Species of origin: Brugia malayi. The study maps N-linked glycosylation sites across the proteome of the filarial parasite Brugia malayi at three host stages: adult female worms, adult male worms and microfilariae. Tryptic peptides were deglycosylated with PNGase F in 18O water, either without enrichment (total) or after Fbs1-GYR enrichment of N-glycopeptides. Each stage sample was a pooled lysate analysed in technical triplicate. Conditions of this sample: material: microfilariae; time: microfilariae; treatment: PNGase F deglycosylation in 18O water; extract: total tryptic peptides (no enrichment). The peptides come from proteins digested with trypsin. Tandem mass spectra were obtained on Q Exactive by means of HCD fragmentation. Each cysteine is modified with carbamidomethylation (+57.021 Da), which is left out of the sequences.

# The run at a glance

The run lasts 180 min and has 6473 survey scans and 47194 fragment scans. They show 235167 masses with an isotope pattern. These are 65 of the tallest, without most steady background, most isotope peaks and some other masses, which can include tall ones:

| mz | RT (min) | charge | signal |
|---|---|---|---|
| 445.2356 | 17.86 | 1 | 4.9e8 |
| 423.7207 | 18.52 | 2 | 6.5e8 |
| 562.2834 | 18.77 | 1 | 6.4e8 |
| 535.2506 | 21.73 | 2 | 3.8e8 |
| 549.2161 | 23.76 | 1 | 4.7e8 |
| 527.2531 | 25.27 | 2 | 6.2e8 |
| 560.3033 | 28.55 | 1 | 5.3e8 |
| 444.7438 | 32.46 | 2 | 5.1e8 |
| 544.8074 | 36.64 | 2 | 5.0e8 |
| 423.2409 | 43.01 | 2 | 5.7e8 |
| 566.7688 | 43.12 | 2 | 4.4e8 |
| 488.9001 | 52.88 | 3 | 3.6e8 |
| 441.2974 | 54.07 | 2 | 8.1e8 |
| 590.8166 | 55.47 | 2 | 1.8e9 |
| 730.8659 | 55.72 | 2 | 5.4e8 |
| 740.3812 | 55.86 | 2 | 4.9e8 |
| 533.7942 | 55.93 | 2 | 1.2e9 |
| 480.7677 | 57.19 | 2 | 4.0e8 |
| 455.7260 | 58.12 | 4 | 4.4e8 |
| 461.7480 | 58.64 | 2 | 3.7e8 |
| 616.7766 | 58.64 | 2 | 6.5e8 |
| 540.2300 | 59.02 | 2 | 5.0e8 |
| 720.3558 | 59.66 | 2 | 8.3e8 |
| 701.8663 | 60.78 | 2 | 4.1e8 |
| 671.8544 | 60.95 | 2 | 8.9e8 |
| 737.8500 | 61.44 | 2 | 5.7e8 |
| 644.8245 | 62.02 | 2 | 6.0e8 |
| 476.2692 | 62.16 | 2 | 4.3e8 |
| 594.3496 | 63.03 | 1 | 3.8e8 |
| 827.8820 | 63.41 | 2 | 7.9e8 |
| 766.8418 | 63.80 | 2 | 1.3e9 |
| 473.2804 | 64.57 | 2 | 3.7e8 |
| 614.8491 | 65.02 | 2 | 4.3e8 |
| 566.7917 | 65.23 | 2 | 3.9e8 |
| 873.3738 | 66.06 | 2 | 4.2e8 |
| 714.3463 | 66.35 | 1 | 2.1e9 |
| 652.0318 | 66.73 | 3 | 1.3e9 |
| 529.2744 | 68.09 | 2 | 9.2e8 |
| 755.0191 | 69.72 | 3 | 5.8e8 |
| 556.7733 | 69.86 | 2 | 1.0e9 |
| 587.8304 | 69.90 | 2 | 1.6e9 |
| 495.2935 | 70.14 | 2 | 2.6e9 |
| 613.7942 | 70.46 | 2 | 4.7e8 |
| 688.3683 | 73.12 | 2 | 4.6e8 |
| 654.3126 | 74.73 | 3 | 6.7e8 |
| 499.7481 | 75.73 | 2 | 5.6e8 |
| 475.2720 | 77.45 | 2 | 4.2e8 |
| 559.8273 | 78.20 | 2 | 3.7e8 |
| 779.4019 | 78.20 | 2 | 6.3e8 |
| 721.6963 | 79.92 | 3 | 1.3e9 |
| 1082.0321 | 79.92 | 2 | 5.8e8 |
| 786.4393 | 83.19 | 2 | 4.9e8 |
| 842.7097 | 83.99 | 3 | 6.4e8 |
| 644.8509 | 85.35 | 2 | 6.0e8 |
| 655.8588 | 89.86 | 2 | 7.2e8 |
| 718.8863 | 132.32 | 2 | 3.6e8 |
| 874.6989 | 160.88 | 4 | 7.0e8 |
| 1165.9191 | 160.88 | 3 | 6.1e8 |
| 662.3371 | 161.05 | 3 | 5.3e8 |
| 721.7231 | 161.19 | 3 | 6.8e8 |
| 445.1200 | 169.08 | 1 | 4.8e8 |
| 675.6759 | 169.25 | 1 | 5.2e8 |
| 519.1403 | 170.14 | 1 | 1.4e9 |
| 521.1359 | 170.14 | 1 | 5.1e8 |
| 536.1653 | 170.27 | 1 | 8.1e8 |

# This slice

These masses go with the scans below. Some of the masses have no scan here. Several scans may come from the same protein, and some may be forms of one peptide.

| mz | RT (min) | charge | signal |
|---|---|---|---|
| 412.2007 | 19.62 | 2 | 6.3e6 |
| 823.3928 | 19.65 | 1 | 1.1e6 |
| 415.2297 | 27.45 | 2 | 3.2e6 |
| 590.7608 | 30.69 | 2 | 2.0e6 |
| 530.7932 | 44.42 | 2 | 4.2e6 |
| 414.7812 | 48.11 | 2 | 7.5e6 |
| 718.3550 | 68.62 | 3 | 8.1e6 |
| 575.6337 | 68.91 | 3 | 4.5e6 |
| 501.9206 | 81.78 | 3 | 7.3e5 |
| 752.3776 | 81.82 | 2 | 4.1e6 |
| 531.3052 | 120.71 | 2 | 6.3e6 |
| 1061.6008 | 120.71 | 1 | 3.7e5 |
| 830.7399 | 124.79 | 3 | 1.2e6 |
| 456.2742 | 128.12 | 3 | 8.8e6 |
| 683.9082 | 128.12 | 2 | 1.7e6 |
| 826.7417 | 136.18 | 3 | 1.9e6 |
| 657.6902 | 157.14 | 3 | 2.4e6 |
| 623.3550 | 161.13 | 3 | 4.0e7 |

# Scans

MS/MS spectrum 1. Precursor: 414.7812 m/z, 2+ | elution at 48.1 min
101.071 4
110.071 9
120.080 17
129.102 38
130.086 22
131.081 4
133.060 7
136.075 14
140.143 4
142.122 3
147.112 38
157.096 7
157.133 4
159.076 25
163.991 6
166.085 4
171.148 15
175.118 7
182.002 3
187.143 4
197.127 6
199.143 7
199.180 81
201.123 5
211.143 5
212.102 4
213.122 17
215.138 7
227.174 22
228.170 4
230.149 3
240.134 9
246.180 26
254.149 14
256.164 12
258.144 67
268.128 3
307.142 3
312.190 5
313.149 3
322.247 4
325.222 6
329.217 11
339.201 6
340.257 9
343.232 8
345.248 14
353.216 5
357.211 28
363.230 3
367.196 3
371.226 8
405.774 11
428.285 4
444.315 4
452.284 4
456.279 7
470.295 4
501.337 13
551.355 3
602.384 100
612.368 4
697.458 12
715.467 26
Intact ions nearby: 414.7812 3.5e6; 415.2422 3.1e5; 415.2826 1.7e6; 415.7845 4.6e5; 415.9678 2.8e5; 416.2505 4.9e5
Identified fragments:
147.112 y(1) +K
246.180 y(2) +V
345.248 y(3) +V
444.315 y(4) +V
501.337 y(5) +G
602.384 y(6) +T
715.467 y(7) +L
227.174 b(2) +IL
129.102 y(1)-H2O
130.086 y(1)-NH3
228.170 y(2)-H2O
697.458 y(7)-H2O
199.180 a(2)
405.774 p-H2O 2+
131.081 internal-TG-CO
157.096 internal-GV
159.076 internal-TG
171.148 internal-VV-CO
187.143 internal-LT-CO
197.127 internal-LT-H2O
199.143 internal-VV
215.138 internal-LT
240.134 internal-TGV-H2O
256.164 internal-GVV
258.144 internal-TGV
357.211 internal-TGVV
371.226 internal-LTGV
Sequence: ILTGVVVK (99%)
Source protein: Small ribosomal subunit protein uS17 (bma-rps-11, A0A0J9XUF9)

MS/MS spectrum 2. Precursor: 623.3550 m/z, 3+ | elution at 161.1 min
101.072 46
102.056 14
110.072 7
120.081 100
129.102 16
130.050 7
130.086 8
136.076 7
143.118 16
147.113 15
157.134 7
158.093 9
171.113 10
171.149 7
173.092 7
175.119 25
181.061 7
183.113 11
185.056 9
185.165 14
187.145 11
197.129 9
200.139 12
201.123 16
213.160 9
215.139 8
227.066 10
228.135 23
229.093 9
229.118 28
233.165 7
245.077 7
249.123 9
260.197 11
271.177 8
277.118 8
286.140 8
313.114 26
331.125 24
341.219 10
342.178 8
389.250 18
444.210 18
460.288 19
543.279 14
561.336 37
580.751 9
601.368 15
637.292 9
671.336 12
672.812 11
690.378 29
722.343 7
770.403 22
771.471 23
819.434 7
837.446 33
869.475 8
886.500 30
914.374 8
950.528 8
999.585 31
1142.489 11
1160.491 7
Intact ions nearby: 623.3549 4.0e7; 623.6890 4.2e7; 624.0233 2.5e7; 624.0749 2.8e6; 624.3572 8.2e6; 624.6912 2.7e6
Identified fragments:
147.113 y(1) +K
260.197 y(2) +L
187.145 y(3) 2+ +I
601.368 y(5) +NN
771.471 y(7) +GL
886.500 y(8) +D
999.585 y(9) +L
331.125 b(3) +DSQ
444.210 b(4) +I
543.279 b(5) +V
671.336 b(6) +Q
770.403 b(7) +V
869.475 b(8) +V
129.102 y(1)-H2O
130.086 y(1)-NH3
185.056 b(2)-H2O
313.114 b(3)-H2O
286.140 internal-LDG
341.219 internal-QIV
342.178 internal-LNN
101.072 imm. Q
Sequence: DSQIVQVVLDGLNNILK (99%)
Source protein: Importin subunit alpha (bma-ima-3, A0A0K0JBS4)

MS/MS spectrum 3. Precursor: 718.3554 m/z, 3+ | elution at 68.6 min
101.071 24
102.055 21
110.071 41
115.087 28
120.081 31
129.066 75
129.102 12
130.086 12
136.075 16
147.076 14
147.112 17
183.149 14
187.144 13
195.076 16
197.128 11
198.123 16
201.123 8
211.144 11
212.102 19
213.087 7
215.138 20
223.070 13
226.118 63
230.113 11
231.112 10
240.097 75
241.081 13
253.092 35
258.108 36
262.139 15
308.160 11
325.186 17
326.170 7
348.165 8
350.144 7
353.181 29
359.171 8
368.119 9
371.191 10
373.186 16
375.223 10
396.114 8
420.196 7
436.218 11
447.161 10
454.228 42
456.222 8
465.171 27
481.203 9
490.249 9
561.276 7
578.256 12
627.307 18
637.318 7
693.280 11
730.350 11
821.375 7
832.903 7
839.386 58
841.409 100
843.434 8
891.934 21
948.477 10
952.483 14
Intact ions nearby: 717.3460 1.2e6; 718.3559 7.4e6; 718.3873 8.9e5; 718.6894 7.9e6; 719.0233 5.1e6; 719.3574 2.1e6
Identified fragments:
147.112 y(1) +K
262.139 y(2) +D
375.223 y(3) +I
490.249 y(4) +D
627.307 y(5) +H
839.386 y(7) +PD
420.196 y(7) 2+
841.409 y(14) 2+
891.934 y(15) 2+ +T
948.477 y(16) 2+ +L
258.108 b(2) +EQ
371.191 b(3) +L
129.102 y(1)-H2O
130.086 y(1)-NH3
821.375 y(7)-H2O
832.903 y(14)-NH3 2+
240.097 b(2)-H2O
241.081 b(2)-NH3
353.181 b(3)-H2O
454.228 b(4)-H2O
102.055 a(1)
230.113 a(2)
183.149 internal-IP-CO
187.144 internal-LT-CO
197.128 internal-LT-H2O
198.123 internal-PQ-CO
211.144 internal-IP
213.087 internal-PD
215.138 internal-LT
226.118 internal-PQ
253.092 internal-DH
326.170 internal-IPD
350.144 internal-PDH
368.119 internal-DHD
373.186 internal-PQF
465.171 internal-PDHD
481.203 internal-DHDI
578.256 internal-PDHDI
693.280 internal-PDHDID
730.350 internal-PQFTQQ
101.071 imm. Q
110.071 imm. H
120.081 imm. F
Sequence: EQLTPQFTQQIPDHDIDK (99%)
Source protein: N-acetyltransferase domain-containing protein (Bm10179, A0A4E9F2U3)

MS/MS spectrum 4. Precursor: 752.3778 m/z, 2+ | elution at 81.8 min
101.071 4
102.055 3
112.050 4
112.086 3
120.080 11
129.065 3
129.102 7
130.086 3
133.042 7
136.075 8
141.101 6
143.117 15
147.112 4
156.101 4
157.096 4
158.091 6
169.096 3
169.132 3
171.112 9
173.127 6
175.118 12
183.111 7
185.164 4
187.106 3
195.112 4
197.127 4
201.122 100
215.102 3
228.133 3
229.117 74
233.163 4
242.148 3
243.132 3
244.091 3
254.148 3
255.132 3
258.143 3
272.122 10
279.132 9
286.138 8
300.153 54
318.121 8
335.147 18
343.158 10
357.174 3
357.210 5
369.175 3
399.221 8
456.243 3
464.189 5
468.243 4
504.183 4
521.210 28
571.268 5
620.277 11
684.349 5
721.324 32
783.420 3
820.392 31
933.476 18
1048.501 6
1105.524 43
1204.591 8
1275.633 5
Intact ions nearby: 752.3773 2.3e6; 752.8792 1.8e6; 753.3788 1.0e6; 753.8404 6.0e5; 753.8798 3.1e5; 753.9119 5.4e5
Identified fragments:
175.118 y(1) +R
335.147 y(2) +C
464.189 y(3) +E
521.210 y(4) +G
620.277 y(5) +V
721.324 y(6) +T
820.392 y(7) +V
933.476 y(8) +I
1048.501 y(9) +D
1105.524 y(10) +G
1204.591 y(11) +V
1275.633 y(12) +A
229.117 b(2) +DI
300.153 b(3) +A
399.221 b(4) +V
456.243 b(5) +G
571.268 b(6) +D
684.349 b(7) +I
783.420 b(8) +V
158.091 y(1)-NH3
318.121 y(2)-NH3
504.183 y(4)-NH3
201.122 a(2)
129.102 internal-VG-CO
143.117 internal-AV-CO
157.096 internal-VG
171.112 internal-AV
228.133 internal-AVG
258.143 internal-TVG
272.122 internal-VGD
286.138 internal-GDI
343.158 internal-AVGD
357.210 internal-VTVG
102.055 imm. E
112.086 imm. R-NH3
133.042 imm. C(cam)
Sequence: DIAVGDIVTVGECR (99%)
Source protein: Small ribosomal subunit protein uS17 (bma-rps-11, A0A0J9XUF9)

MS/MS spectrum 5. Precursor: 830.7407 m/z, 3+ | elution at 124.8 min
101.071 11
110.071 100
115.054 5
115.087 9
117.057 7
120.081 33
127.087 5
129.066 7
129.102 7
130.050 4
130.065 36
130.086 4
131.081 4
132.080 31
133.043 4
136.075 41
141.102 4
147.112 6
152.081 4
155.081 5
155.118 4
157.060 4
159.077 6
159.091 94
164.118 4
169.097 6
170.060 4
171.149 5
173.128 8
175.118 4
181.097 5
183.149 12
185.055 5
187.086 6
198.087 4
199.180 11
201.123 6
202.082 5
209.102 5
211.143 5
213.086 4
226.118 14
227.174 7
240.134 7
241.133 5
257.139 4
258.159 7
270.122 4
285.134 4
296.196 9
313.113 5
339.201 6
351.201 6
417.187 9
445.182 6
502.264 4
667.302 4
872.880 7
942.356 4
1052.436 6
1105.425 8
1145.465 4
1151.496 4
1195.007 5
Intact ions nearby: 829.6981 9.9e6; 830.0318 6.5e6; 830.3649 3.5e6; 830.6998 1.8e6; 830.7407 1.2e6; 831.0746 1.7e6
Identified fragments:
147.112 y(1) +K
351.201 y(3) +GF
667.302 y(6) +SND
942.356 y(8) +CD
1105.425 y(9) +Y
872.880 y(15) 2+
227.174 b(2) +LL
129.102 y(1)-H2O
130.086 y(1)-NH3
296.196 b(3)-H2O
199.180 a(2)
101.071 imm. Q
120.081 imm. F
133.043 imm. C(cam)
136.075 imm. Y
Sequence: LLSIVGYPQFGPIYCDSNDGFK (90%)
Source protein: N-acetyltransferase domain-containing protein (Bm10179, A0A4E9F2U3)

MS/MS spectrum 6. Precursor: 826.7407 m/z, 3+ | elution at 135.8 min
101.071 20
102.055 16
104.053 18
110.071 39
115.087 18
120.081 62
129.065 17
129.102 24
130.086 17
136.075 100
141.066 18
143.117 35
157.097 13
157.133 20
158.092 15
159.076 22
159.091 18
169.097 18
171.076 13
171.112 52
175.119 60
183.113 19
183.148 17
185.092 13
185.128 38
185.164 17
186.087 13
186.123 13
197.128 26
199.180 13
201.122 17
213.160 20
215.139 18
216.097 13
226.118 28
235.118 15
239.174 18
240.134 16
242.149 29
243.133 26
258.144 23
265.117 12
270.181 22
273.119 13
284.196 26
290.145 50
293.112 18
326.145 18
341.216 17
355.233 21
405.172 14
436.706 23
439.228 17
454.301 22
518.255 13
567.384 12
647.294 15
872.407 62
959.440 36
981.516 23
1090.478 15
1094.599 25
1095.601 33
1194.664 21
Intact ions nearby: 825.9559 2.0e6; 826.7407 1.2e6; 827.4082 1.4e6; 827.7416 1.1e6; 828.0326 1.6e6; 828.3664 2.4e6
Identified fragments:
175.119 y(1) +R
290.145 y(2) +D
405.172 y(3) +D
518.255 y(4) +L
647.294 y(5) +E
872.407 y(7) +PQ
436.706 y(7) 2+
959.440 y(8) +S
1090.478 y(9) +M
171.112 b(2) +VA
270.181 b(3) +V
341.216 b(4) +A
454.301 b(5) +L
567.384 b(6) +I
158.092 y(1)-NH3
273.119 y(2)-NH3
143.117 a(2)
242.149 internal-AVA
284.196 internal-VAL
355.233 internal-AVAL
101.071 imm. Q
102.055 imm. E
104.053 imm. M
136.075 imm. Y
Sequence: VAVALIELYEATDMSPQELDDR (99%)
Source protein: BMA-HRP-2, isoform a (Bma-hrp-2, A0A0I9NB42)

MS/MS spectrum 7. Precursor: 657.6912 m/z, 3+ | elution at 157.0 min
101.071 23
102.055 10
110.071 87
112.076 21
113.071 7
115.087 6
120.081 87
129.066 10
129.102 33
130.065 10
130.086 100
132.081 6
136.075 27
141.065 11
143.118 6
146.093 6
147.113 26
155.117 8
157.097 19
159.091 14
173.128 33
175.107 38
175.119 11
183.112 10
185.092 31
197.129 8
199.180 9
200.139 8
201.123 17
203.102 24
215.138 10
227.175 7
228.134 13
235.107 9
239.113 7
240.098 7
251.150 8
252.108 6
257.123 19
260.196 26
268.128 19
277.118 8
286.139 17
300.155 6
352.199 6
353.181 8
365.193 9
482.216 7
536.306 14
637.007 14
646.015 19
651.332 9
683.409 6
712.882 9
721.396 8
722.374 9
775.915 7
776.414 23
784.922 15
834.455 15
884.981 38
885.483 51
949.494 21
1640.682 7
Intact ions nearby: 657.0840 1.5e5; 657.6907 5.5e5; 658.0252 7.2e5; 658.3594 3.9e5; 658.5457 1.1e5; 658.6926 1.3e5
Identified fragments:
147.113 y(1) +K
260.196 y(2) +L
536.306 y(4) +FE
651.332 y(5) +D
722.374 y(6) +A
949.494 y(8) +NI
784.922 y(13) 2+
834.455 y(14) 2+ +V
884.981 y(15) 2+ +T
203.102 b(2) +TT
129.102 y(1)-H2O
130.086 y(1)-NH3
775.915 y(13)-H2O 2+
776.414 y(13)-NH3 2+
185.092 b(2)-H2O
286.139 b(3)-H2O
175.107 a(2)
173.128 internal-TV-CO
183.112 internal-TV-H2O
199.180 internal-IL-CO
200.139 internal-VQ-CO
201.123 internal-TV
227.175 internal-IL
228.134 internal-VQ
251.150 internal-LH
252.108 internal-HN
257.123 internal-QQ
277.118 internal-FE
300.155 internal-IAD
365.193 internal-LHN
101.071 imm. Q
102.055 imm. E
110.071 imm. H
120.081 imm. F
885.483 y(15) 2+ 13C
Sequence: TTTVQQILHNIADFELK (99%)
Source protein: N-acetyltransferase domain-containing protein (Bm10179, A0A4E9F2U3)

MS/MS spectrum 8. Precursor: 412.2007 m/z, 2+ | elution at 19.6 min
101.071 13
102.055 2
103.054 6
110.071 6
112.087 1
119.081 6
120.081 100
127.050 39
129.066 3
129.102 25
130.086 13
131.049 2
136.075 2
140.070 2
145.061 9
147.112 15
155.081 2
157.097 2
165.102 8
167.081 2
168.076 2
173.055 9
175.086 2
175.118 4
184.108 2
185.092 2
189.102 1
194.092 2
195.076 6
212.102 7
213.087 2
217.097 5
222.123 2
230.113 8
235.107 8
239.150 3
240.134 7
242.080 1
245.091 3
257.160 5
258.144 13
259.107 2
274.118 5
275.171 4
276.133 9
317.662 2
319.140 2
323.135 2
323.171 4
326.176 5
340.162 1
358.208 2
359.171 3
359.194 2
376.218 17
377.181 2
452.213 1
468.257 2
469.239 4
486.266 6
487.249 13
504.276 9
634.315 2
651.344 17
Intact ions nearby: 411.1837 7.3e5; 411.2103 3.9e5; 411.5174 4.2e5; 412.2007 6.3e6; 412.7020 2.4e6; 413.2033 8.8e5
Identified fragments:
147.112 y(1) +K
275.171 y(2) +Q
376.218 y(3) +T
504.276 y(4) +Q
651.344 y(5) +F
326.176 y(5) 2+
173.055 b(2) +GD
129.102 y(1)-H2O
130.086 y(1)-NH3
257.160 y(2)-H2O
258.144 y(2)-NH3
358.208 y(3)-H2O
359.194 y(3)-NH3
486.266 y(4)-H2O
487.249 y(4)-NH3
634.315 y(5)-NH3
317.662 y(5)-NH3 2+
145.061 a(2)
212.102 internal-QT-H2O
230.113 internal-QT
276.133 internal-FQ
359.171 internal-FQT-H2O
377.181 internal-FQT
101.071 imm. Q
120.081 imm. F
Sequence: GDFQTQK (98%)
Source protein: Importin subunit alpha (bma-ima-3, A0A0K0JBS4)

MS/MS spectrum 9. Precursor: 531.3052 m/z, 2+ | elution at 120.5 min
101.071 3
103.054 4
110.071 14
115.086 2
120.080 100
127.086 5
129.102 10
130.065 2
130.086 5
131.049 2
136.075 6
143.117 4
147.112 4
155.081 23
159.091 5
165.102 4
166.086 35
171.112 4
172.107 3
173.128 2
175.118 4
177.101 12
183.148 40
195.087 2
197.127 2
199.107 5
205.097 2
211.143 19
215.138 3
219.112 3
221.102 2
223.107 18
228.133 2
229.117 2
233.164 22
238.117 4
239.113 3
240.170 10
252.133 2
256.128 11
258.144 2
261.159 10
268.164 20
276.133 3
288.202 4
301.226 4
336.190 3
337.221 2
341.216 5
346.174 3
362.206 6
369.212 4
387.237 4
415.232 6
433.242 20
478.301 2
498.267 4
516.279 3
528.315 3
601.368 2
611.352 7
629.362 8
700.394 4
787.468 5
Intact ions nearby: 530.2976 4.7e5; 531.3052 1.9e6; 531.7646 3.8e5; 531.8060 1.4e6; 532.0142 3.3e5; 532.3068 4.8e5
Identified fragments:
166.086 y(1) +F
223.107 y(2) +G
336.190 y(3) +I
433.242 y(4) +P
700.394 y(7) +PGI
261.159 b(2) +FI
362.206 b(3) +T
516.279 b(5) +PG
629.362 b(6) +I
205.097 y(2)-H2O
415.232 y(4)-H2O
498.267 b(5)-H2O
611.352 b(6)-H2O
233.164 a(2)
601.368 a(6)
127.086 internal-PG-CO
143.117 internal-GI-CO
155.081 internal-PG
171.112 internal-GI
183.148 internal-IP-CO
197.127 internal-IT-H2O
199.107 internal-TP
211.143 internal-IP
215.138 internal-IT
238.117 internal-TPG-H2O
256.128 internal-TPG
268.164 internal-PGI
369.212 internal-ITPG
478.301 internal-PGIPI
120.080 imm. F
Sequence: FITPGIPIGF (99%)
Source protein: Importin subunit alpha (bma-ima-3, A0A0K0JBS4)

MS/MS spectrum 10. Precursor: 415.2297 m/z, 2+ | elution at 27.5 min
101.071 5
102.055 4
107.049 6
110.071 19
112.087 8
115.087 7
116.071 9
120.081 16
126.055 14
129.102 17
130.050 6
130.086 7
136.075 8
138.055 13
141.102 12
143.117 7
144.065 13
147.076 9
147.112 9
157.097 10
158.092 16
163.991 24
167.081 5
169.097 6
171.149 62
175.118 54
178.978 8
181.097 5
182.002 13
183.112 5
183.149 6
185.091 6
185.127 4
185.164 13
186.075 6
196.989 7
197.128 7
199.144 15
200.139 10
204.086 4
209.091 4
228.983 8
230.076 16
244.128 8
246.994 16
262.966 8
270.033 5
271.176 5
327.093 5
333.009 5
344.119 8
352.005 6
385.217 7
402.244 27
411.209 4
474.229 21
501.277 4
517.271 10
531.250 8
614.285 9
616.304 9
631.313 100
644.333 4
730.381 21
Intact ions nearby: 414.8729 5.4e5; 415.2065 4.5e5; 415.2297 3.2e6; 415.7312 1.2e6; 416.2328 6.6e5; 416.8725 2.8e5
Identified fragments:
175.118 y(1) +R
402.244 y(3) +NL
517.271 y(4) +D
631.313 y(5) +N
730.381 y(6) +V
199.144 b(2) +VV
158.092 y(1)-NH3
271.176 y(2)-NH3
385.217 y(3)-NH3
614.285 y(5)-NH3
171.149 a(2)
230.076 internal-ND
344.119 internal-NDN
112.087 imm. R-NH3
Sequence: VVNDNLR (99%)
Source protein: N-acetyltransferase domain-containing protein (Bm10179, A0A4E9F2U3)

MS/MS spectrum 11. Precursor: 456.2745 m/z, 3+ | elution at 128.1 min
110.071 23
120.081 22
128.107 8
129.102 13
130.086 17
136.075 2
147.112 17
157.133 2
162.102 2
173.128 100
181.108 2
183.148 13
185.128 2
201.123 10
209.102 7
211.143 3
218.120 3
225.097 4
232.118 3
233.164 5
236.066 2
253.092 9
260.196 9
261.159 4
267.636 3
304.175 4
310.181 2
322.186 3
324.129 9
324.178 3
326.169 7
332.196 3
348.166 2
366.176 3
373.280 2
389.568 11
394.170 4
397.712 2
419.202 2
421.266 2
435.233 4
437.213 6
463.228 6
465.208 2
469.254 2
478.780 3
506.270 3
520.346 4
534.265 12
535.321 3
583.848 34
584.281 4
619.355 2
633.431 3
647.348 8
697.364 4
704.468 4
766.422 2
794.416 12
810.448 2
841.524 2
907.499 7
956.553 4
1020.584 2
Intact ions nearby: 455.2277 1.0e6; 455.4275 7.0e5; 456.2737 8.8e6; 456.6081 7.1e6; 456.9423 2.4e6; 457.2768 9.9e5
Identified fragments:
147.112 y(1) +K
260.196 y(2) +I
373.280 y(3) +I
520.346 y(4) +F
633.431 y(5) +L
704.468 y(6) +A
841.524 y(7) +H
421.266 y(7) 2+
956.553 y(8) +D
478.780 y(8) 2+
535.321 y(9) 2+ +L
583.848 y(10) 2+ +P
389.568 y(10) 3+
201.123 b(2) +SL
129.102 y(1)-H2O
130.086 y(1)-NH3
173.128 a(2)
157.133 internal-AL-CO
181.108 internal-HA-CO
183.148 internal-LP-CO
185.128 internal-AL
209.102 internal-HA
211.143 internal-LP
225.097 internal-DH-CO
233.164 internal-LF-CO
253.092 internal-DH
261.159 internal-LF
322.186 internal-HAL
324.129 internal-DHA
326.169 internal-PLD
332.196 internal-ALF
366.176 internal-LDH
437.213 internal-LDHA
463.228 internal-PLDH
469.254 internal-HALF
534.265 internal-PLDHA
647.348 internal-PLDHAL
110.071 imm. H
120.081 imm. F
Sequence: SLPLDHALFIIK (99%)
Source protein: BMA-HRP-2, isoform a (Bma-hrp-2, A0A0I9NB42)

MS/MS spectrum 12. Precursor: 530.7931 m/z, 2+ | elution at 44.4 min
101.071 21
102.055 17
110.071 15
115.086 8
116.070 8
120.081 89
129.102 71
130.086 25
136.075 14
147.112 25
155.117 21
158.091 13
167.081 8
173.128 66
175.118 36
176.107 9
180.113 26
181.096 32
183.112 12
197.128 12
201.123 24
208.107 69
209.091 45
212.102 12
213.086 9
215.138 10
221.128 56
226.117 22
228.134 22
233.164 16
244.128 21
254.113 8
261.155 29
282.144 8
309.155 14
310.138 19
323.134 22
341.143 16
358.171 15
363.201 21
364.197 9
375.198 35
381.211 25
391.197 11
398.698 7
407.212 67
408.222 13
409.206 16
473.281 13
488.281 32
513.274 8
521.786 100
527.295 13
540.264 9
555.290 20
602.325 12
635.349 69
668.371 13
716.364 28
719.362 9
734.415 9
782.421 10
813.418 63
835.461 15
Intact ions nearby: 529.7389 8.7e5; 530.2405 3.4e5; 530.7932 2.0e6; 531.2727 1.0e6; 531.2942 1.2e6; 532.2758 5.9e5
Identified fragments:
147.112 y(1) +K
261.155 y(2) +N
375.198 y(3) +N
488.281 y(4) +L
635.349 y(5) +F
734.415 y(6) +V
835.461 y(7) +T
226.117 b(2) +QP
129.102 y(1)-H2O
130.086 y(1)-NH3
244.128 y(2)-NH3
358.171 y(3)-NH3
208.107 b(2)-H2O
209.091 b(2)-NH3
309.155 b(3)-H2O
310.138 b(3)-NH3
408.222 b(4)-H2O
409.206 b(4)-NH3
555.290 b(5)-H2O
668.371 b(6)-H2O
782.421 b(7)-H2O
101.071 a(1)
521.786 p-H2O 2+
173.128 internal-TV-CO
183.112 internal-TV-H2O
201.123 internal-TV
228.134 internal-LN
120.081 imm. F
Sequence: QPTVFLNNK (99%)
Source protein: Small ribosomal subunit protein uS17 (bma-rps-11, A0A0J9XUF9)

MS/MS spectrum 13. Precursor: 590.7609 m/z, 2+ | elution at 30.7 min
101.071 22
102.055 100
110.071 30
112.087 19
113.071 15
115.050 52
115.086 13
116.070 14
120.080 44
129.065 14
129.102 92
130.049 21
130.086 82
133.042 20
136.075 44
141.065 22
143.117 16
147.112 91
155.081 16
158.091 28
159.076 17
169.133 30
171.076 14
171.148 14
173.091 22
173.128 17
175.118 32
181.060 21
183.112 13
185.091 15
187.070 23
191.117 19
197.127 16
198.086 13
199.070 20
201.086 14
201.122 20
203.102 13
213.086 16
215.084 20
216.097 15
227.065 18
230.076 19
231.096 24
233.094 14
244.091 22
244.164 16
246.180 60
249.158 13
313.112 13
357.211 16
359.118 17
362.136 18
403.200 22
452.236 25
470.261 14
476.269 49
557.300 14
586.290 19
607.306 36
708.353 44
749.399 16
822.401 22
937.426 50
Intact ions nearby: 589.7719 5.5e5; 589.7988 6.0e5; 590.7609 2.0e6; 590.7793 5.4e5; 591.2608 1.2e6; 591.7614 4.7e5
Identified fragments:
147.112 y(1) +K
246.180 y(2) +V
476.269 y(4) +TE
607.306 y(5) +M
708.353 y(6) +T
822.401 y(7) +N
937.426 y(8) +D
115.050 b(2) +GG
244.091 b(3) +E
359.118 b(4) +D
129.102 y(1)-H2O
130.086 y(1)-NH3
357.211 y(3)-H2O
216.097 a(3)
362.136 internal-MTE
102.055 imm. E
Sequence: GGEDNTMTEVK (99%)
Source protein: BMA-HRP-2, isoform a (Bma-hrp-2, A0A0I9NB42)

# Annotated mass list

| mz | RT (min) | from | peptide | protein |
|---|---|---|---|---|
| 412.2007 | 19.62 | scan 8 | GDFQTQK | bma-ima-3 |
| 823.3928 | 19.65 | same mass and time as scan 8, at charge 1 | GDFQTQK | bma-ima-3 |
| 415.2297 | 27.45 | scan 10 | VVNDNLR | N-acetyltransferase domain-containing protein (A0A4E9F2U3) |
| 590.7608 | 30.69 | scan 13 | GGEDNTMTEVK | Bma-hrp-2 |
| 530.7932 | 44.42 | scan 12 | QPTVFLNNK | bma-rps-11 |
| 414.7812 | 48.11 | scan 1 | ILTGVVVK | bma-rps-11 |
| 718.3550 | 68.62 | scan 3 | EQLTPQFTQQIPDHDIDK | N-acetyltransferase domain-containing protein (A0A4E9F2U3) |
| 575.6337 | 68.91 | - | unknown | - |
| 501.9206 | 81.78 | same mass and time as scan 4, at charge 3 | DIAVGDIVTVGECR | bma-rps-11 |
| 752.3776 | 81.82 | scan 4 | DIAVGDIVTVGECR | bma-rps-11 |
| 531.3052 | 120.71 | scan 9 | FITPGIPIGF | bma-ima-3 |
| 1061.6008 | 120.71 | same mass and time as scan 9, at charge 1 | FITPGIPIGF | bma-ima-3 |
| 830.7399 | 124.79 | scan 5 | LLSIVGYPQFGPIYCDSNDGFK | N-acetyltransferase domain-containing protein (A0A4E9F2U3) |
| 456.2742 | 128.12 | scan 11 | SLPLDHALFIIK | Bma-hrp-2 |
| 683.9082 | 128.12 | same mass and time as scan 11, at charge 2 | SLPLDHALFIIK | Bma-hrp-2 |
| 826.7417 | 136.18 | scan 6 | VAVALIELYEATDMSPQELDDR | Bma-hrp-2 |
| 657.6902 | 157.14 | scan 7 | TTTVQQILHNIADFELK | N-acetyltransferase domain-containing protein (A0A4E9F2U3) |
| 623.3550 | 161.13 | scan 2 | DSQIVQVVLDGLNNILK | bma-ima-3 |

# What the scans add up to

- Scans 1, 4 and 12: 3 peptides of Small ribosomal subunit protein uS17 (bma-rps-11, A0A0J9XUF9). These scans cover residues 12-20, 72-79 and 119-132 of its 158 residues.
- Scans 2, 8 and 9: 3 peptides of Importin subunit alpha (bma-ima-3, A0A0K0JBS4). These scans cover residues 206-215, 379-385 and 423-439 of its 514 residues.
- Scans 3, 5, 7 and 10: 4 peptides of N-acetyltransferase domain-containing protein (Bm10179, A0A4E9F2U3). These scans cover residues 116-122, 231-252 and 281-315 of its 326 residues.
- Scans 6, 11 and 13: 3 peptides of BMA-HRP-2, isoform a (Bma-hrp-2, A0A0I9NB42). These scans cover residues 54-64, 165-186 and 193-204 of its 709 residues.